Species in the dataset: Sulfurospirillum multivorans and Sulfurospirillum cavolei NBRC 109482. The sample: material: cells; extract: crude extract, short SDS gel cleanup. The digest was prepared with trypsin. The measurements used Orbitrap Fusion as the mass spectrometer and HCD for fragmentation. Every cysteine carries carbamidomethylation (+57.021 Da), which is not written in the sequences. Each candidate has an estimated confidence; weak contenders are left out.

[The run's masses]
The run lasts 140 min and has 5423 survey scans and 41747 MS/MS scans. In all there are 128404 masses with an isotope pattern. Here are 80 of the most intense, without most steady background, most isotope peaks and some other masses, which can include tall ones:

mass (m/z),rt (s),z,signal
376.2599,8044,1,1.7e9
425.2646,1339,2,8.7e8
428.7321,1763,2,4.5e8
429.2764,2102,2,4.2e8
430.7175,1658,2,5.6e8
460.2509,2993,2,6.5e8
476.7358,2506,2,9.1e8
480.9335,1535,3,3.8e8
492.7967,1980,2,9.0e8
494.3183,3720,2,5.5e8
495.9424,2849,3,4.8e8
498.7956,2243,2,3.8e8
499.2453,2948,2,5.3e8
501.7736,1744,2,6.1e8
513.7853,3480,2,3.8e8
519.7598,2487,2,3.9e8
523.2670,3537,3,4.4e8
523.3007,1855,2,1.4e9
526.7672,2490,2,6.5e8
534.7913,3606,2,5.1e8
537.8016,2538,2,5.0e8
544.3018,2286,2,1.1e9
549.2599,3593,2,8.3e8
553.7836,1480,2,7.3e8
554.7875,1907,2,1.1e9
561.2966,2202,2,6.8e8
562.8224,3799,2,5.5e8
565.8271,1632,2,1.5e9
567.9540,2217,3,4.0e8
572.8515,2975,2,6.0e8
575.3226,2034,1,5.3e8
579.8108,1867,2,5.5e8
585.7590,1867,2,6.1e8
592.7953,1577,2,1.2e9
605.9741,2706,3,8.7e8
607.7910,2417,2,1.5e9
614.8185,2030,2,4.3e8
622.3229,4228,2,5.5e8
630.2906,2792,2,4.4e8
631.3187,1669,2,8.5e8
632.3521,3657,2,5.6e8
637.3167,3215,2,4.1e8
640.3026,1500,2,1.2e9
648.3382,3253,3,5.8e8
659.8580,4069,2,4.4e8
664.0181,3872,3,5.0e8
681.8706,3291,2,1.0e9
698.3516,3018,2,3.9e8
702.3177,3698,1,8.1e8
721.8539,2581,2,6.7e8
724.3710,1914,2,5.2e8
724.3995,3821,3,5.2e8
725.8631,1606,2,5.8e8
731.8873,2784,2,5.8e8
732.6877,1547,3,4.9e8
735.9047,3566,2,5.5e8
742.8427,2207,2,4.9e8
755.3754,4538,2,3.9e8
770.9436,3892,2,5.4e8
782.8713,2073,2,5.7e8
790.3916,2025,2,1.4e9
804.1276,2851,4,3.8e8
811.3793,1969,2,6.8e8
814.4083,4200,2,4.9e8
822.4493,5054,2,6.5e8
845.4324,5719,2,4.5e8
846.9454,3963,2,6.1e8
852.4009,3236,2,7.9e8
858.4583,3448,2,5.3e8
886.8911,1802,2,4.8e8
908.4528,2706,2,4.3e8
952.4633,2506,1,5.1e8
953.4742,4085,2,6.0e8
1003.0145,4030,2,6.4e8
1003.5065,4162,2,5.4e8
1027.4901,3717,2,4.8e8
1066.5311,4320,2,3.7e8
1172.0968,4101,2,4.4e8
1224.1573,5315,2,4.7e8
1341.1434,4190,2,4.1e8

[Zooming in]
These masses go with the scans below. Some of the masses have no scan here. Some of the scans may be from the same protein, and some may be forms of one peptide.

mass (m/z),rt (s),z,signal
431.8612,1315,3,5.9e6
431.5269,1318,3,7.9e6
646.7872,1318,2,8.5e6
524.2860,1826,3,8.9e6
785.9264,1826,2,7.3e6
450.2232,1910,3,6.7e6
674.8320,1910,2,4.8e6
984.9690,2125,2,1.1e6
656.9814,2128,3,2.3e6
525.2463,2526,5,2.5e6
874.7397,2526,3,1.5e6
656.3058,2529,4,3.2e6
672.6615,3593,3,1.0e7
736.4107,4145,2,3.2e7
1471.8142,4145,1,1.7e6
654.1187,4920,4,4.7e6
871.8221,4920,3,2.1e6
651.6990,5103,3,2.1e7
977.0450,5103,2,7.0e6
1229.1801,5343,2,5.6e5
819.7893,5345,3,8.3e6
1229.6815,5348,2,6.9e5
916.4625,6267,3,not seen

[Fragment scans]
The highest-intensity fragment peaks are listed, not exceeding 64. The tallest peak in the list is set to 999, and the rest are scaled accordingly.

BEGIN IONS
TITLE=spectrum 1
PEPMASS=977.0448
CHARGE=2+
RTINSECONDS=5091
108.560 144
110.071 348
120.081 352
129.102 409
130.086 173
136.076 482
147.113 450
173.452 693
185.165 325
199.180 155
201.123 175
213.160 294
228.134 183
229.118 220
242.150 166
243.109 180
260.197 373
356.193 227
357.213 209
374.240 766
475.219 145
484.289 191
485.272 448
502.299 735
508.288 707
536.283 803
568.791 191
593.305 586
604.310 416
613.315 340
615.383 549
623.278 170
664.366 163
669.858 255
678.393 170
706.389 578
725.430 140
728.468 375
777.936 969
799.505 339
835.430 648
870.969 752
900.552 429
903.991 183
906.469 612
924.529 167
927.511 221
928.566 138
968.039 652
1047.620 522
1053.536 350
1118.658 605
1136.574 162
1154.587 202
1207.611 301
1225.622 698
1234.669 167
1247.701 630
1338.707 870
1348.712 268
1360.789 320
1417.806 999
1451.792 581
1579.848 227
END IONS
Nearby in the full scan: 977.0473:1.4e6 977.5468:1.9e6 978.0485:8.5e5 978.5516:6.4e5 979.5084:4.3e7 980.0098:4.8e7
ID: VIADHGLEAFTALIQNLK (confidence 99%)
Assigned peaks: {"H immonium": 110.071, "F immonium": 120.081, "y1-H2O": 129.102, "y1-NH3": 130.086, "y1": 147.113, "a2": 185.165, "b2": 213.160, "NL internal": 228.134, "IQ internal": 242.150, "QN internal": 243.109, "y2": 260.197, "IQN internal": 356.193, "y3-NH3": 357.213, "y3": 374.240, "y4-H2O": 484.289, "y4-NH3": 485.272, "y4": 502.299, "a5": 508.288, "b5": 536.283, "b11-H2O^2": 568.791, "b6": 593.305, "b12-H2O^2": 604.310, "b12^2": 613.315, "y5": 615.383, "b13^2": 669.858, "a7": 678.393, "b7": 706.389, "y6": 728.468, "y14^2": 777.936, "y7": 799.505, "b8": 835.430, "y16^2": 870.969, "y8": 900.552, "b17^2": 903.991, "b9": 906.469, "y17^2": 927.511, "precursor-H2O^2": 968.039, "y9": 1047.620, "b10": 1053.536, "y10": 1118.658, "b11-H2O": 1136.574, "b11": 1154.587, "b12-H2O": 1207.611, "b12": 1225.622, "y11": 1247.701, "b13": 1338.707, "y12": 1360.789, "y13": 1417.806, "b14": 1451.792, "b15": 1579.848}

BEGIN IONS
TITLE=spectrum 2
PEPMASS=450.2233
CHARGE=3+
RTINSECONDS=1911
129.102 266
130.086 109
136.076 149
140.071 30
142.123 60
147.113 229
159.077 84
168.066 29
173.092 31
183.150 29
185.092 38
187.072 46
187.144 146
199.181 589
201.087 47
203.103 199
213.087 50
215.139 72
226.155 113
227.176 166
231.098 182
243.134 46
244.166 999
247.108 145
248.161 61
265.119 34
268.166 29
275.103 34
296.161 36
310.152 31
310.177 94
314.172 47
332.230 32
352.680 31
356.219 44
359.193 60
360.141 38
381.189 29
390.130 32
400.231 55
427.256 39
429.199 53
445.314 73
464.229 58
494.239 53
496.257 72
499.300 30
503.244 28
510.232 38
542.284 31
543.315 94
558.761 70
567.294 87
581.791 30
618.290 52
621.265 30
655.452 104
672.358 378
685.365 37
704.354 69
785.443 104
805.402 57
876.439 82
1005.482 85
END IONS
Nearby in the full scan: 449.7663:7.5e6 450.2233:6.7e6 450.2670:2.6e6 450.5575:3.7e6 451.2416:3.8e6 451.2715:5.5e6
ID: ITEEATHAWYK (confidence 99%)
Assigned peaks: {"y1-H2O": 129.102, "y1-NH3": 130.086, "Y immonium": 136.076, "y1": 147.113, "a2": 187.144, "b2": 215.139, "ATH internal": 310.152, "y2": 310.177, "y5^2": 352.680, "TEE internal": 360.141, "ATHA internal": 381.189, "y8-H2O^2": 494.239, "y3": 496.257, "y8^2": 503.244, "y9-H2O^2": 558.761, "y4": 567.294, "y10^2": 618.290, "y5": 704.354, "y6": 805.402, "y7": 876.439, "y8": 1005.482}

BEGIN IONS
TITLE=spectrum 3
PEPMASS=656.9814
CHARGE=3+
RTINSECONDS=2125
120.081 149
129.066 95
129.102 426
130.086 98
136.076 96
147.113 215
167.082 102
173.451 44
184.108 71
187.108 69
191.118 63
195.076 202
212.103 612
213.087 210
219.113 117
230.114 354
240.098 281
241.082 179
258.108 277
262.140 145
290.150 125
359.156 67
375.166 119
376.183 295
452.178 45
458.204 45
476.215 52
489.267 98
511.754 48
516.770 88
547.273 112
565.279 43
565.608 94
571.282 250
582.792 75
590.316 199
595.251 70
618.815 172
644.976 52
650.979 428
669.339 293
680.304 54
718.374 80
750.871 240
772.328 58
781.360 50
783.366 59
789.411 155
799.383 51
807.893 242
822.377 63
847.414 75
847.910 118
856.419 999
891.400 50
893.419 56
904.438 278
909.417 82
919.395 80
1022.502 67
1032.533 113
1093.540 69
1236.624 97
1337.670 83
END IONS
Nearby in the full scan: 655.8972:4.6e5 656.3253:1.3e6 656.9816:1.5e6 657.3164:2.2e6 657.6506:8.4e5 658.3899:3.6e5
ID: QEPNYTGFKDAQTINDK (confidence 99%)
Assigned peaks: {"F immonium": 120.081, "y1-H2O": 129.102, "y1-NH3": 130.086, "Y immonium": 136.076, "y1": 147.113, "PN-CO internal": 184.108, "PN internal": 212.103, "a2": 230.114, "b2-H2O": 240.098, "b2-NH3": 241.082, "b2": 258.108, "y2": 262.140, "y3-NH3": 359.156, "PNY internal": 375.166, "y3": 376.183, "b4-NH3": 452.178, "PNYT internal": 476.215, "y4": 489.267, "y9^2": 516.770, "y15^3": 571.282, "y5": 590.316, "y11^2": 618.815, "precursor-H2O^3": 650.979, "y12^2": 669.339, "PNYTGF internal": 680.304, "y6": 718.374, "y13^2": 750.871, "b7-H2O": 772.328, "y7": 789.411, "y14-NH3^2": 799.383, "y14^2": 807.893, "y15-H2O^2": 847.414, "y15-NH3^2": 847.910, "y15^2": 856.419, "y8": 904.438, "b8-H2O": 919.395, "y9": 1032.533, "y11": 1236.624, "y12": 1337.670}

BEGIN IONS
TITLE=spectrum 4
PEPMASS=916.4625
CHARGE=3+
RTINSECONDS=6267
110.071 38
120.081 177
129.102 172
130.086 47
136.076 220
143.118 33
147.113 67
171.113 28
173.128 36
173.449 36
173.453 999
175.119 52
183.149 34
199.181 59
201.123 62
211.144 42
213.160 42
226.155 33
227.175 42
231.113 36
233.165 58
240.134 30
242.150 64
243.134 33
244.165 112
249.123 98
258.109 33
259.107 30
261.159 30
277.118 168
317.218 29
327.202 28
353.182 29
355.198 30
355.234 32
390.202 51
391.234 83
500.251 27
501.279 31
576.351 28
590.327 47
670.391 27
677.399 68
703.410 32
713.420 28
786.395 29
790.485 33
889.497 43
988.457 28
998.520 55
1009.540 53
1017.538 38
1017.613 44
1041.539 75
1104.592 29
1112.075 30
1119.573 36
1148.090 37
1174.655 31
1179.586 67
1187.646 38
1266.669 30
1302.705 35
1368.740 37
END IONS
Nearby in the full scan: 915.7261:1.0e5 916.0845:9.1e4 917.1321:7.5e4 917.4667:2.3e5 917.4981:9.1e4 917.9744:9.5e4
ID: EFLFESGLM[Oxidation]M[Oxidation]AEDVVNLITGKPFK (confidence 85%); alternatively anything else (confidence 15%)
Assigned peaks: {"F immonium": 120.081, "y1-H2O": 129.102, "y1-NH3": 130.086, "y1": 147.113, "a2": 249.123, "b2-H2O": 259.107, "b2": 277.118, "VNL internal": 327.202, "b3": 390.202, "y3": 391.234, "y5": 576.351, "y6": 677.399, "y7": 790.485, "y19-CH4SO^2": 1009.540, "y9": 1017.613, "y19^2": 1041.539, "y21^2": 1179.586}

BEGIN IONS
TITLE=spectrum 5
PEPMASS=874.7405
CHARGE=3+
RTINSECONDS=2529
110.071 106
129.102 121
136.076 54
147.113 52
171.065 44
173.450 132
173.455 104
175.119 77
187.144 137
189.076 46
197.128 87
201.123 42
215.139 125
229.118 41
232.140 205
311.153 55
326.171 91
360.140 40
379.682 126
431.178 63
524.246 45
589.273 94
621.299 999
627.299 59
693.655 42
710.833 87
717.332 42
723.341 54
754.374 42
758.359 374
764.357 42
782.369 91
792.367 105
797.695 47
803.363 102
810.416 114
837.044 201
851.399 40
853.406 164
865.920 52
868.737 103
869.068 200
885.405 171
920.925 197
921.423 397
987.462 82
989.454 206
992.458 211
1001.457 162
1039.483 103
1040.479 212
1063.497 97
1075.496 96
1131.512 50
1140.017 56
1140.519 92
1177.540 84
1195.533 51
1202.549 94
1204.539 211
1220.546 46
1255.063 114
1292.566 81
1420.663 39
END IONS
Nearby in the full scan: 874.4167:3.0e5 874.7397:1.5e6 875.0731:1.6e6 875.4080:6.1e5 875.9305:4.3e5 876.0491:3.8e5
Relative to scan 2, the neutral mass is about 1273.55 Da heavier. Shared peaks include scan 2's b2. Shifted by that mass, divided by the ion's charge: scan 2's y1 to 1420.663 (y12 here), y5^2 to 989.454 (y16^2 here), y8^2 to 1140.017 (y19^2 here), y10^2 to 1255.063 (y21^2 here).
ID: ITEEATHAWYKDNAAYHPYEGR (confidence 99%)
Assigned peaks: {"H immonium": 110.071, "Y immonium": 136.076, "y1": 175.119, "a2": 187.144, "b2-H2O": 197.128, "b2": 215.139, "y2": 232.140, "y5^2": 311.153, "b3-H2O": 326.171, "TEE internal": 360.140, "y6^2": 379.682, "TEEA internal": 431.178, "y4": 524.246, "y10^2": 589.273, "y5": 621.299, "b6-H2O": 627.299, "y12^2": 710.833, "b12^2": 723.341, "a7": 754.374, "y6": 758.359, "b7-H2O": 764.357, "b7": 782.369, "y13^2": 792.367, "y20^3": 803.363, "y21^3": 837.044, "b15^2": 851.399, "b8": 853.406, "precursor-H2O^3": 868.737, "precursor-NH3^3": 869.068, "y14^2": 885.405, "y15^2": 920.925, "y7": 921.423, "y16^2": 989.454, "y8": 992.458, "b17^2": 1001.457, "b9": 1039.483, "y9": 1063.497, "y18^2": 1075.496, "b19^2": 1131.512, "y19^2": 1140.017, "y19^2 iso1": 1140.519, "y10": 1177.540, "y20-H2O^2": 1195.533, "b10": 1202.549, "y20^2": 1204.539, "y21^2": 1255.063, "y11": 1292.566, "y12": 1420.663}

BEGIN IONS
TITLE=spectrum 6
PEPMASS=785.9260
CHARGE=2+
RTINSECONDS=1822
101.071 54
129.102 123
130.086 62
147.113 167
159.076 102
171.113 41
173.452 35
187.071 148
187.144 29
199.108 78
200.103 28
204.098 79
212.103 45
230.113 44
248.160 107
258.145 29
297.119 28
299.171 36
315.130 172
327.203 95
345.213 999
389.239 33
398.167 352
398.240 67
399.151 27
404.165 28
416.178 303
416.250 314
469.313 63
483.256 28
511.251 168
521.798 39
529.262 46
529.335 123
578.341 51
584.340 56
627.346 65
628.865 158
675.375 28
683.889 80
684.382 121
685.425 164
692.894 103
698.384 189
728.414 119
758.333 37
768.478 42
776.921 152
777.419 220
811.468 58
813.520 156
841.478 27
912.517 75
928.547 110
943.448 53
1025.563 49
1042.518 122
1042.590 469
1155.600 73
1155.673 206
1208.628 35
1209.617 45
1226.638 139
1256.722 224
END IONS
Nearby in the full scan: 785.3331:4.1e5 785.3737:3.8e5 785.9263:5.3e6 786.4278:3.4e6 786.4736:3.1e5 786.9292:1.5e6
ID: DAQTINDKGVLAPTK (confidence 99%)
Assigned peaks: {"Q immonium": 101.071, "y1-H2O": 129.102, "y1-NH3": 130.086, "y1": 147.113, "a2": 159.076, "PT-CO internal": 171.113, "b2": 187.071, "PT internal": 199.108, "AQ internal": 200.103, "QT-H2O internal": 212.103, "QT internal": 230.113, "y2": 248.160, "b3-H2O": 297.119, "b3": 315.130, "y3-H2O": 327.203, "y3": 345.213, "b4-H2O": 398.167, "y4-H2O": 398.240, "b4-NH3": 399.151, "b4": 416.178, "y4": 416.250, "b5-H2O": 511.251, "y10^2": 521.798, "b5": 529.262, "y5": 529.335, "y11^2": 578.341, "y12^2": 628.865, "y13-H2O^2": 683.889, "y13-NH3^2": 684.382, "y7": 685.425, "y13^2": 692.894, "y14^2": 728.414, "b7": 758.333, "precursor-H2O^2": 776.921, "precursor-NH3^2": 777.419, "y8": 813.520, "y9": 928.547, "b9": 943.448, "y10-NH3": 1025.563, "b10": 1042.518, "y10": 1042.590, "b11": 1155.600, "y11": 1155.673, "b12-H2O": 1208.628, "b12-NH3": 1209.617, "b12": 1226.638, "y12": 1256.722}

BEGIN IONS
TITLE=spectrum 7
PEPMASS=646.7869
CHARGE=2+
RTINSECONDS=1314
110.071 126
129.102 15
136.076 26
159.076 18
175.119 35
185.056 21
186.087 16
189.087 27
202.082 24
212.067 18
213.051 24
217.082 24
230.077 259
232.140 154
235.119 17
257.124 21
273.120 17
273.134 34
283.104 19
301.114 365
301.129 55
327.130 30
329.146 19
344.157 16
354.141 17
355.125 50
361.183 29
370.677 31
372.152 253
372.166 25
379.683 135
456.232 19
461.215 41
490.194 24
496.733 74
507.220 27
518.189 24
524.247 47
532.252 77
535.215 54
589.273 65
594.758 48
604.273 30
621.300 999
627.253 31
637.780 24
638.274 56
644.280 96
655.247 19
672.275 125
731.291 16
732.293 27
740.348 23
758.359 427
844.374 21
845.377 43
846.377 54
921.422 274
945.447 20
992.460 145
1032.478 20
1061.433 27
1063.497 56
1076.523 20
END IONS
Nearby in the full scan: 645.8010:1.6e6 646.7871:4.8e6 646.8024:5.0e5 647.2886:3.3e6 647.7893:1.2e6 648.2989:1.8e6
Compared with scan 5, the neutral mass is about 1329.64 Da lighter. Shared peaks include that scan's y4, y5, y6, y6^2, y7, y8, y9 and y10^2.
ID: DNAAYHPYEGR (confidence 99%)
Assigned peaks: {"H immonium": 110.071, "Y immonium": 136.076, "y1": 175.119, "NA internal": 186.087, "a2": 202.082, "b2-H2O": 212.067, "b2-NH3": 213.051, "b2": 230.077, "y2": 232.140, "HP internal": 235.119, "NAA internal": 257.124, "a3": 273.120, "YH-CO internal": 273.134, "b3-H2O": 283.104, "b3": 301.114, "YH internal": 301.129, "y3-NH3": 344.157, "b4-H2O": 354.141, "b4-NH3": 355.125, "y3": 361.183, "y6-H2O^2": 370.677, "b4": 372.152, "AYH internal": 372.166, "y6^2": 379.683, "y7^2": 461.215, "y8^2": 496.733, "y4-NH3": 507.220, "b5-NH3": 518.189, "y4": 524.247, "y9^2": 532.252, "b5": 535.215, "y10^2": 589.273, "y5-NH3": 604.273, "y5": 621.300, "precursor-H2O^2": 637.780, "precursor-NH3^2": 638.274, "a6": 644.280, "b6-NH3": 655.247, "b6": 672.275, "y6-H2O": 740.348, "y6": 758.359, "y7": 921.422, "y8": 992.460, "b9": 1061.433, "y9": 1063.497}

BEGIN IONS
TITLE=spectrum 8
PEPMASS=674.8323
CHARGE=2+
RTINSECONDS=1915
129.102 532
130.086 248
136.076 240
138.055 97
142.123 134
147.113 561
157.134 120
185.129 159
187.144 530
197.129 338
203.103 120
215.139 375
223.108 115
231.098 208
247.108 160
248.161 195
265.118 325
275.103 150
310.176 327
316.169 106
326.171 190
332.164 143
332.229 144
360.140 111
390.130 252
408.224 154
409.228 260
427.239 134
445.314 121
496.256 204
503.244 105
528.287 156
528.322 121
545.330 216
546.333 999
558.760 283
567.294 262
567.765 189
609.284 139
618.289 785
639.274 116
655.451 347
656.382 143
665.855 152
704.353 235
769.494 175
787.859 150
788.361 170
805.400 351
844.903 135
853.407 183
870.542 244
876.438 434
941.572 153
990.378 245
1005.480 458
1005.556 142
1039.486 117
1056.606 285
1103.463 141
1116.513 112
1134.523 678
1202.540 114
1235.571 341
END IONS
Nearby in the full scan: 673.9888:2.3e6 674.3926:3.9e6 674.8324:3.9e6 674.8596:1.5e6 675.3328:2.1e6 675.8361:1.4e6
The same neutral mass as scan 2, in a different charge state and at about the same time. The peaks in common include scan 2's y3, y4, y5, y6, y7, y8, y8^2 and y10^2.
ID: ITEEATHAWYK (confidence 99%)
Assigned peaks: {"y1-H2O": 129.102, "y1-NH3": 130.086, "Y immonium": 136.076, "y1": 147.113, "a2": 187.144, "b2-H2O": 197.129, "TE-CO internal": 203.103, "b2": 215.139, "TE internal": 231.098, "y2": 310.176, "b3-H2O": 326.171, "TEE internal": 360.140, "y3": 496.256, "y8^2": 503.244, "y9-H2O^2": 558.760, "y4": 567.294, "y9^2": 567.765, "y10-H2O^2": 609.284, "y10^2": 618.289, "y5": 704.353, "y6": 805.400, "b8": 853.407, "y7": 876.438, "y8": 1005.480, "b9": 1039.486, "y9-H2O": 1116.513, "y9": 1134.523, "b10": 1202.540, "y10": 1235.571}

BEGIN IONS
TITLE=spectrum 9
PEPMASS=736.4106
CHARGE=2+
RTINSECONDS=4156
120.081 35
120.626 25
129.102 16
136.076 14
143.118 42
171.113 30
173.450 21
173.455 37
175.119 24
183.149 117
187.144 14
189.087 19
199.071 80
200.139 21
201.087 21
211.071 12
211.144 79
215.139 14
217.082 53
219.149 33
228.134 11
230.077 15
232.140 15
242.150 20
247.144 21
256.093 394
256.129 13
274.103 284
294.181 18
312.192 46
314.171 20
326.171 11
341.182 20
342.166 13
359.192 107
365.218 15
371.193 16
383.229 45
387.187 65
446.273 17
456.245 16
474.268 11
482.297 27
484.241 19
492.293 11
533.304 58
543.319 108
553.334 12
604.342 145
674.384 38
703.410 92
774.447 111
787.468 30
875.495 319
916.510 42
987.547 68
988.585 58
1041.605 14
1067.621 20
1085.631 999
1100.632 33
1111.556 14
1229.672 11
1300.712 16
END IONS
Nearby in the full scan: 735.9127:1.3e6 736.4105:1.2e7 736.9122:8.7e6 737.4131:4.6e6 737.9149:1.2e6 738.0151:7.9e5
ID: DTGLPITAVASTLGR (confidence 99%)
Assigned peaks: {"GL-CO internal": 143.118, "GL internal": 171.113, "y1": 175.119, "LP-CO internal": 183.149, "IT-CO internal": 187.144, "a2": 189.087, "b2-H2O": 199.071, "LP internal": 211.144, "IT internal": 215.139, "b2": 217.082, "y2": 232.140, "AVA internal": 242.150, "b3-H2O": 256.093, "b3": 274.103, "PIT-H2O internal": 294.181, "PIT internal": 312.192, "a4": 359.192, "PITA internal": 383.229, "b4": 387.187, "y4": 446.273, "a5": 456.245, "PITAV internal": 482.297, "b5": 484.241, "y5": 533.304, "y11^2": 543.319, "PITAVA internal": 553.334, "y6": 604.342, "y7": 703.410, "y8": 774.447, "y9": 875.495, "y10": 988.585, "y11-H2O": 1067.621, "y11": 1085.631}

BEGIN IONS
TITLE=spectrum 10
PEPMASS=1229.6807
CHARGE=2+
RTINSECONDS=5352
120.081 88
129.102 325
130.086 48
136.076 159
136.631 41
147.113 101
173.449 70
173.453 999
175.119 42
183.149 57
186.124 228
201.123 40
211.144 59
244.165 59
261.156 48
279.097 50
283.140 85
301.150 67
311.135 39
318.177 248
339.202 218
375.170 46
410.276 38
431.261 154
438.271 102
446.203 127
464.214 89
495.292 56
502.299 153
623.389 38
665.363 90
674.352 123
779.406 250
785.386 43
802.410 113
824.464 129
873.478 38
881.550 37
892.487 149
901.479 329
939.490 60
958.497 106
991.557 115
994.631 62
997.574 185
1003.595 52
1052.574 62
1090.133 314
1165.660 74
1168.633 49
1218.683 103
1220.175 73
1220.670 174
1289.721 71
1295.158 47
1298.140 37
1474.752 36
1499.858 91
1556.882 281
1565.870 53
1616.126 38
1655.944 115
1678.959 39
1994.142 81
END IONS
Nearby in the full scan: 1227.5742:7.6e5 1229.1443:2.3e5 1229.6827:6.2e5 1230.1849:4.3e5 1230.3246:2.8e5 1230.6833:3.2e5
ID: YDGKPLQVGPLANIVINYALGNK at M+1 (confidence 99%)
Assigned peaks: {"y1-H2O": 129.102, "y1-NH3": 130.086, "Y immonium": 136.076, "y1": 147.113, "PL-CO internal": 183.149, "GK internal": 186.124, "PL internal": 211.144, "y2": 261.156, "b2": 279.097, "y3-NH3": 301.150, "y3": 318.177, "PLQ internal": 339.202, "y4": 431.261, "PLQV internal": 438.271, "b4-H2O": 446.203, "b4": 464.214, "PLQVG internal": 495.292, "y5": 502.299, "y6": 665.363, "b6": 674.352, "y7": 779.406, "b7-NH3": 785.386, "b7": 802.410, "a8": 873.478, "y8": 892.487, "b8": 901.479, "b9": 958.497, "y9": 991.557, "y19^2": 997.574, "y21^2": 1090.133, "b11": 1168.633, "y11": 1218.683, "precursor-H2O^2": 1220.175, "precursor-NH3^2": 1220.670, "y12": 1289.721, "y14": 1499.858, "y15": 1556.882, "b15": 1565.870, "y16": 1655.944, "b16": 1678.959, "y19": 1994.142}

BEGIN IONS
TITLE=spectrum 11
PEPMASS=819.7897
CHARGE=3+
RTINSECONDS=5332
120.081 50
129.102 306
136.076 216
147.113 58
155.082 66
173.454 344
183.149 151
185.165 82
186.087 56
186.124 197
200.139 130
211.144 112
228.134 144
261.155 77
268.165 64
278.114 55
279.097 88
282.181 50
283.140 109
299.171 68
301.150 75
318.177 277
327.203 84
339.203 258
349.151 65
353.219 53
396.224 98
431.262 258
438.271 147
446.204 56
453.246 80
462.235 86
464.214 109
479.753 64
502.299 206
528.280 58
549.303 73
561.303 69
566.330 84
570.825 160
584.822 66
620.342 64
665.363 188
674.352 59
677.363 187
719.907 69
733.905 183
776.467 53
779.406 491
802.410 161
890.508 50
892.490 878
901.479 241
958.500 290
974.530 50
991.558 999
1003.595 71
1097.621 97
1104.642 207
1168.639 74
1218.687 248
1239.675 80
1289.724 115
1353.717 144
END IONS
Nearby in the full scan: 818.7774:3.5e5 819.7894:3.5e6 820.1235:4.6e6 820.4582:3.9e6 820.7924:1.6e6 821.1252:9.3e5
ID: YDGKPLQVGPLANIVINYALGNK (confidence 99%)
Assigned peaks: {"y1-H2O": 129.102, "Y immonium": 136.076, "y1": 147.113, "GP internal": 155.082, "PL-CO internal": 183.149, "AN internal": 186.087, "GK internal": 186.124, "QV-CO internal": 200.139, "PL internal": 211.144, "QV internal": 228.134, "y2": 261.155, "GPL internal": 268.165, "NY internal": 278.114, "b2": 279.097, "PLA internal": 282.181, "LAN internal": 299.171, "y3-NH3": 301.150, "y3": 318.177, "NIV internal": 327.203, "PLQ internal": 339.203, "NYA internal": 349.151, "PLAN internal": 396.224, "y4": 431.262, "PLQV internal": 438.271, "b4-H2O": 446.204, "INYA internal": 462.235, "b4": 464.214, "b9^2": 479.753, "y5": 502.299, "b10^2": 528.280, "b11^2": 584.822, "b12^2": 620.342, "y6": 665.363, "b6": 674.352, "b13^2": 677.363, "b14^2": 733.905, "y7": 779.406, "b7": 802.410, "y8": 892.490, "b8": 901.479, "b9": 958.500, "y9-NH3": 974.530, "y9": 991.558, "y10": 1104.642, "b11": 1168.639, "y11": 1218.687, "b12": 1239.675, "y12": 1289.724, "b13": 1353.717}

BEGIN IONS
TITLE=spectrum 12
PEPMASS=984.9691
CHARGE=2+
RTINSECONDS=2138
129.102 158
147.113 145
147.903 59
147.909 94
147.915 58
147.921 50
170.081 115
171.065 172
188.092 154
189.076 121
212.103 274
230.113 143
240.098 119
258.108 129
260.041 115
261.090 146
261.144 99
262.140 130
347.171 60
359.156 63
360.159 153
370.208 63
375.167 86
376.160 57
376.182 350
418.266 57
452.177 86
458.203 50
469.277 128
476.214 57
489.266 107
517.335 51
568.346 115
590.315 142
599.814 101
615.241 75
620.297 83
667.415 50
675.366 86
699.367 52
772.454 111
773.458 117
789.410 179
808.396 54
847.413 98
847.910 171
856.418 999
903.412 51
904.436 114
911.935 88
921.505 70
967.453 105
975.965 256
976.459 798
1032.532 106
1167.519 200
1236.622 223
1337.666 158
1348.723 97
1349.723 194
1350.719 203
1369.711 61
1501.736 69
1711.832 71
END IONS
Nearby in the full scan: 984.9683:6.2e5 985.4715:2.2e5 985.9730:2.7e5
Same neutral mass as scan 3, in a different charge state and at about the same time. Shared peaks include scan 3's y4, y5, y7, y8, y9, y11, y12 and y15^2.
ID: QEPNYTGFKDAQTINDK (confidence 99%)
Assigned peaks: {"y1-H2O": 129.102, "y1": 147.113, "PN internal": 212.103, "a2": 230.113, "b2-H2O": 240.098, "b2": 258.108, "y2": 262.140, "y3-NH3": 359.156, "PNY internal": 375.167, "y3": 376.182, "b4-NH3": 452.177, "PNYT internal": 476.214, "y4": 489.266, "y5": 590.315, "b5-NH3": 615.241, "y7": 789.410, "y15-H2O^2": 847.413, "y15-NH3^2": 847.910, "y15^2": 856.418, "y8": 904.436, "y16-H2O^2": 911.935, "precursor-H2O^2": 975.965, "precursor-NH3^2": 976.459, "y9": 1032.532, "y11": 1236.622, "y12": 1337.666, "y15": 1711.832}

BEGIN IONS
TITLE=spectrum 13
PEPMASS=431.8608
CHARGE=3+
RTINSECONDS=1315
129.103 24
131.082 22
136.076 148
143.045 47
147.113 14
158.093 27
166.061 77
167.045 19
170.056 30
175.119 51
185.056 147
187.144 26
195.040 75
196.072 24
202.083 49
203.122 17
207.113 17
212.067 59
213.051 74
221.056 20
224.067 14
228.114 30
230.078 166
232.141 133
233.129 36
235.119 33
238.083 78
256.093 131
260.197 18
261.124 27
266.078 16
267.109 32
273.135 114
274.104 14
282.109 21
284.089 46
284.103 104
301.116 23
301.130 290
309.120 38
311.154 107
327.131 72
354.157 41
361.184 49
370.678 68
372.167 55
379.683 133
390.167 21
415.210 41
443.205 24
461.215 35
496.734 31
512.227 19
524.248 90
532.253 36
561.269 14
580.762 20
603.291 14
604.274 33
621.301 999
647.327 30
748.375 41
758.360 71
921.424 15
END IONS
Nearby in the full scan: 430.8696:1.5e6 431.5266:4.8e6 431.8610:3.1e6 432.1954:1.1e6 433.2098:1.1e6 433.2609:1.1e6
ID: DNAAYHPYEGR at M+1 (confidence 99%)
Assigned peaks: {"Y immonium": 136.076, "y1-NH3": 158.093, "y1": 175.119, "a2": 202.083, "b2-H2O": 212.067, "b2-NH3": 213.051, "b2": 230.078, "y2": 232.141, "PY-CO internal": 233.129, "HP internal": 235.119, "PY internal": 261.124, "YH-CO internal": 273.135, "b3-NH3": 284.089, "b3": 301.116, "YH internal": 301.130, "y5^2": 311.154, "y3": 361.184, "y6-H2O^2": 370.678, "AYH internal": 372.167, "y6^2": 379.683, "PYE internal": 390.167, "AAYH internal": 443.205, "y7^2": 461.215, "y8^2": 496.734, "y4": 524.248, "y9^2": 532.253, "y10-NH3^2": 580.762, "y5-H2O": 603.291, "y5-NH3": 604.274, "y5": 621.301, "y6": 758.360, "y7": 921.424}

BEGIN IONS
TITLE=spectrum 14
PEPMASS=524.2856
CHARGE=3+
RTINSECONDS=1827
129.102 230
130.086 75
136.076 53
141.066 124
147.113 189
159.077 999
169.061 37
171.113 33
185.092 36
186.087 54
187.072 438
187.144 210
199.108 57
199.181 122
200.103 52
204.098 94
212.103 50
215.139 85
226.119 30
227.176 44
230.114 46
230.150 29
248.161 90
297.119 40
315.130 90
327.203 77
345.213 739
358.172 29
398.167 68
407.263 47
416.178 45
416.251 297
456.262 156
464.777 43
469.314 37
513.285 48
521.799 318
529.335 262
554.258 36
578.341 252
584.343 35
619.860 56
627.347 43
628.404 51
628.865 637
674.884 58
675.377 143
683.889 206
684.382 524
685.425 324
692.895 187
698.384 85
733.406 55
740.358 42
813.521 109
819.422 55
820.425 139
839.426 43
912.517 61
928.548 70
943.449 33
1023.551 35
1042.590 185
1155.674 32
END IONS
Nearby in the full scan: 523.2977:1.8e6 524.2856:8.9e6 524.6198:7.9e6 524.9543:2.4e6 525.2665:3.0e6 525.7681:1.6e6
The same neutral mass as scan 6, in a different charge state and at about the same time. Shared peaks include that scan's y8, y9, y10, y10^2, y11, y11^2, y12^2 and y13^2.
ID: DAQTINDKGVLAPTK (confidence 99%)
Assigned peaks: {"y1-H2O": 129.102, "y1-NH3": 130.086, "y1": 147.113, "a2": 159.077, "b2-H2O": 169.061, "PT-CO internal": 171.113, "b2": 187.072, "TI-CO internal": 187.144, "PT internal": 199.108, "AQ internal": 200.103, "QT-H2O internal": 212.103, "TI internal": 215.139, "QT internal": 230.114, "y2-H2O": 230.150, "y2": 248.161, "b3-H2O": 297.119, "b3": 315.130, "y3-H2O": 327.203, "y3": 345.213, "NDK internal": 358.172, "b4-H2O": 398.167, "y8^2": 407.263, "b4": 416.178, "y4": 416.251, "y9-NH3^2": 456.262, "y9^2": 464.777, "y10-NH3^2": 513.285, "y10^2": 521.799, "y5": 529.335, "y11^2": 578.341, "y12-H2O^2": 619.860, "y6": 628.404, "y12^2": 628.865, "y13-H2O^2": 683.889, "y13-NH3^2": 684.382, "y7": 685.425, "y13^2": 692.895, "y8": 813.521, "y9": 928.548, "b9": 943.449, "y10": 1042.590, "y11": 1155.674}

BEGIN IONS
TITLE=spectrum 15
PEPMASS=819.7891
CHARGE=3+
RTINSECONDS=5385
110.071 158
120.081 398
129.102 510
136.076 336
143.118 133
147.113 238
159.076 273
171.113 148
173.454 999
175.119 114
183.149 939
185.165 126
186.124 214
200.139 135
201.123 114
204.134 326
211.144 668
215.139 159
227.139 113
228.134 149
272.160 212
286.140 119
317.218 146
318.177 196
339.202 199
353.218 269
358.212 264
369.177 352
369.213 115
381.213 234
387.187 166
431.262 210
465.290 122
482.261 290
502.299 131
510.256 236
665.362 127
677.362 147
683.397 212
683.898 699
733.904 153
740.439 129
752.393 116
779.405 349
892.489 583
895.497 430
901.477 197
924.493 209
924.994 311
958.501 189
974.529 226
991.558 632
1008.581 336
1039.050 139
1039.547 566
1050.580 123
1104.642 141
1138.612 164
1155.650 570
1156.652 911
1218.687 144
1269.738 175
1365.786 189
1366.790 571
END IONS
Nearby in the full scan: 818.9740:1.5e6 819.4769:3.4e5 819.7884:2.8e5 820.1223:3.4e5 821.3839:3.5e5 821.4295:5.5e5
The same precursor as scan 11. Recurring here: that scan's y4, y5, y6, y7, y8, y9, y10 and y11.
ID: YDGKPLQVGPLANIVINYALGNK (confidence 98%)
Assigned peaks: {"y1-H2O": 129.102, "Y immonium": 136.076, "y1": 147.113, "y3": 318.177, "PLQ internal": 339.202, "y4": 431.262, "y5": 502.299, "y6": 665.362, "b13^2": 677.362, "b14^2": 733.904, "y7": 779.405, "y8": 892.489, "b8": 901.477, "b9": 958.501, "y9-NH3": 974.529, "y9": 991.558, "y10": 1104.642, "y11": 1218.687}

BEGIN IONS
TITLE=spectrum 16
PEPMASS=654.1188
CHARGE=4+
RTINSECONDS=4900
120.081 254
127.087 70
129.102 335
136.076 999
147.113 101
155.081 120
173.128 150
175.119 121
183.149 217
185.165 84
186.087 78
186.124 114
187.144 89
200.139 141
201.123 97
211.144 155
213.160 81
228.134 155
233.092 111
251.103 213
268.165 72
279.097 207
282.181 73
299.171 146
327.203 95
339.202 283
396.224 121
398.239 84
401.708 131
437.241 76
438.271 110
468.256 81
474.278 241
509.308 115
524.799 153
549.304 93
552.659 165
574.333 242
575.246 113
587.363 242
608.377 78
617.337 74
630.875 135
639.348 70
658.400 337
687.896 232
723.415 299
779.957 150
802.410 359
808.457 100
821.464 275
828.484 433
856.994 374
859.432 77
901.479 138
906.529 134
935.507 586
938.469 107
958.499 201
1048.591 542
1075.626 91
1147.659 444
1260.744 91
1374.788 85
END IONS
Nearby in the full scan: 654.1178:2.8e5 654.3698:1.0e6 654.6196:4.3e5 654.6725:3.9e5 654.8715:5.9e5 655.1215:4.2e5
Compared with scan 11, this peptide measures about 156.10 Da heavier. Shared peaks include that scan's b2, b7, b8 and b9. Moved by the same mass: scan 11's y3 to 474.278 (y4 here), y4 to 587.363 (y5 here), y5 to 658.400 (y6 here), y6 to 821.464 (y7 here), y7 to 935.507 (y8 here).
ID: YDGKPLQVGPLANIVINYALGNKR (confidence 99%)
Assigned peaks: {"GP-CO internal": 127.087, "Y immonium": 136.076, "GP internal": 155.081, "y1": 175.119, "PL-CO internal": 183.149, "IV-CO internal": 185.165, "AN internal": 186.087, "GK internal": 186.124, "QV-CO internal": 200.139, "PL internal": 211.144, "IV internal": 213.160, "QV internal": 228.134, "a2": 251.103, "GPL internal": 268.165, "b2": 279.097, "PLA internal": 282.181, "LAN internal": 299.171, "NIV internal": 327.203, "PLQ internal": 339.202, "PLAN internal": 396.224, "LQVG internal": 398.239, "b7^2": 401.708, "PLQV internal": 438.271, "y8^2": 468.256, "y4": 474.278, "PLANI internal": 509.308, "y9^2": 524.799, "y15^3": 552.659, "y10^2": 574.333, "y5": 587.363, "PLANIV internal": 608.377, "y11^2": 630.875, "y6": 658.400, "y12^2": 687.896, "y13^2": 723.415, "y14^2": 779.957, "b7": 802.410, "y7": 821.464, "y15^2": 828.484, "y16^2": 856.994, "b8": 901.479, "y17^2": 906.529, "y8": 935.507, "b9": 958.499, "y9": 1048.591, "y20^2": 1075.626, "y10": 1147.659, "y11": 1260.744, "y12": 1374.788}

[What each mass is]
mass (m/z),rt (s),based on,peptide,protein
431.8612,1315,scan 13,DNAAYHPYEGR at M+1,hydB
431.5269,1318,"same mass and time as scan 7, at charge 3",DNAAYHPYEGR,hydB
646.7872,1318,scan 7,DNAAYHPYEGR,hydB
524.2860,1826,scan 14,DAQTINDKGVLAPTK,hydB
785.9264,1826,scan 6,DAQTINDKGVLAPTK,hydB
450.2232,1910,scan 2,ITEEATHAWYK,hydB
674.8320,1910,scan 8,ITEEATHAWYK,hydB
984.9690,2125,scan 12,QEPNYTGFKDAQTINDK,hydB
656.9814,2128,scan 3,QEPNYTGFKDAQTINDK,hydB
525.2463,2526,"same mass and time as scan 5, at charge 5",ITEEATHAWYKDNAAYHPYEGR,hydB
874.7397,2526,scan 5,ITEEATHAWYKDNAAYHPYEGR,hydB
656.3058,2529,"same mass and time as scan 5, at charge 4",ITEEATHAWYKDNAAYHPYEGR,hydB
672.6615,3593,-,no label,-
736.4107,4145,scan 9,DTGLPITAVASTLGR,hydB
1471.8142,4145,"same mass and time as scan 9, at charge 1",DTGLPITAVASTLGR,hydB
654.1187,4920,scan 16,YDGKPLQVGPLANIVINYALGNKR,hydB
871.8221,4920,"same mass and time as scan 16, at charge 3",YDGKPLQVGPLANIVINYALGNKR,hydB
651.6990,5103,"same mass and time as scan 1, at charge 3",VIADHGLEAFTALIQNLK,hydB
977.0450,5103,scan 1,VIADHGLEAFTALIQNLK,hydB
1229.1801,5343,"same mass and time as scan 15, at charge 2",YDGKPLQVGPLANIVINYALGNK,hydB
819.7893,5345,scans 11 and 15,YDGKPLQVGPLANIVINYALGNK,hydB
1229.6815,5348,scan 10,YDGKPLQVGPLANIVINYALGNK at M+1,hydB
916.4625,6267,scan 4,EFLFESGLM[Oxidation]M[Oxidation]AEDVVNLITGKPFK,hydB

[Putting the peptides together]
- Scans 1, 2, 3, 4, 5, 6, 7, 8, 9, 10, 11, 12, 13, 14, 15 and 16: 10 peptides of Membrane-bound NiFe hydrogenase large subunit (hydB, A0AA86DZD7). These scans cover residues 293-316, 325-370, 386-409, 420-434 and 444-461 of its 582 residues.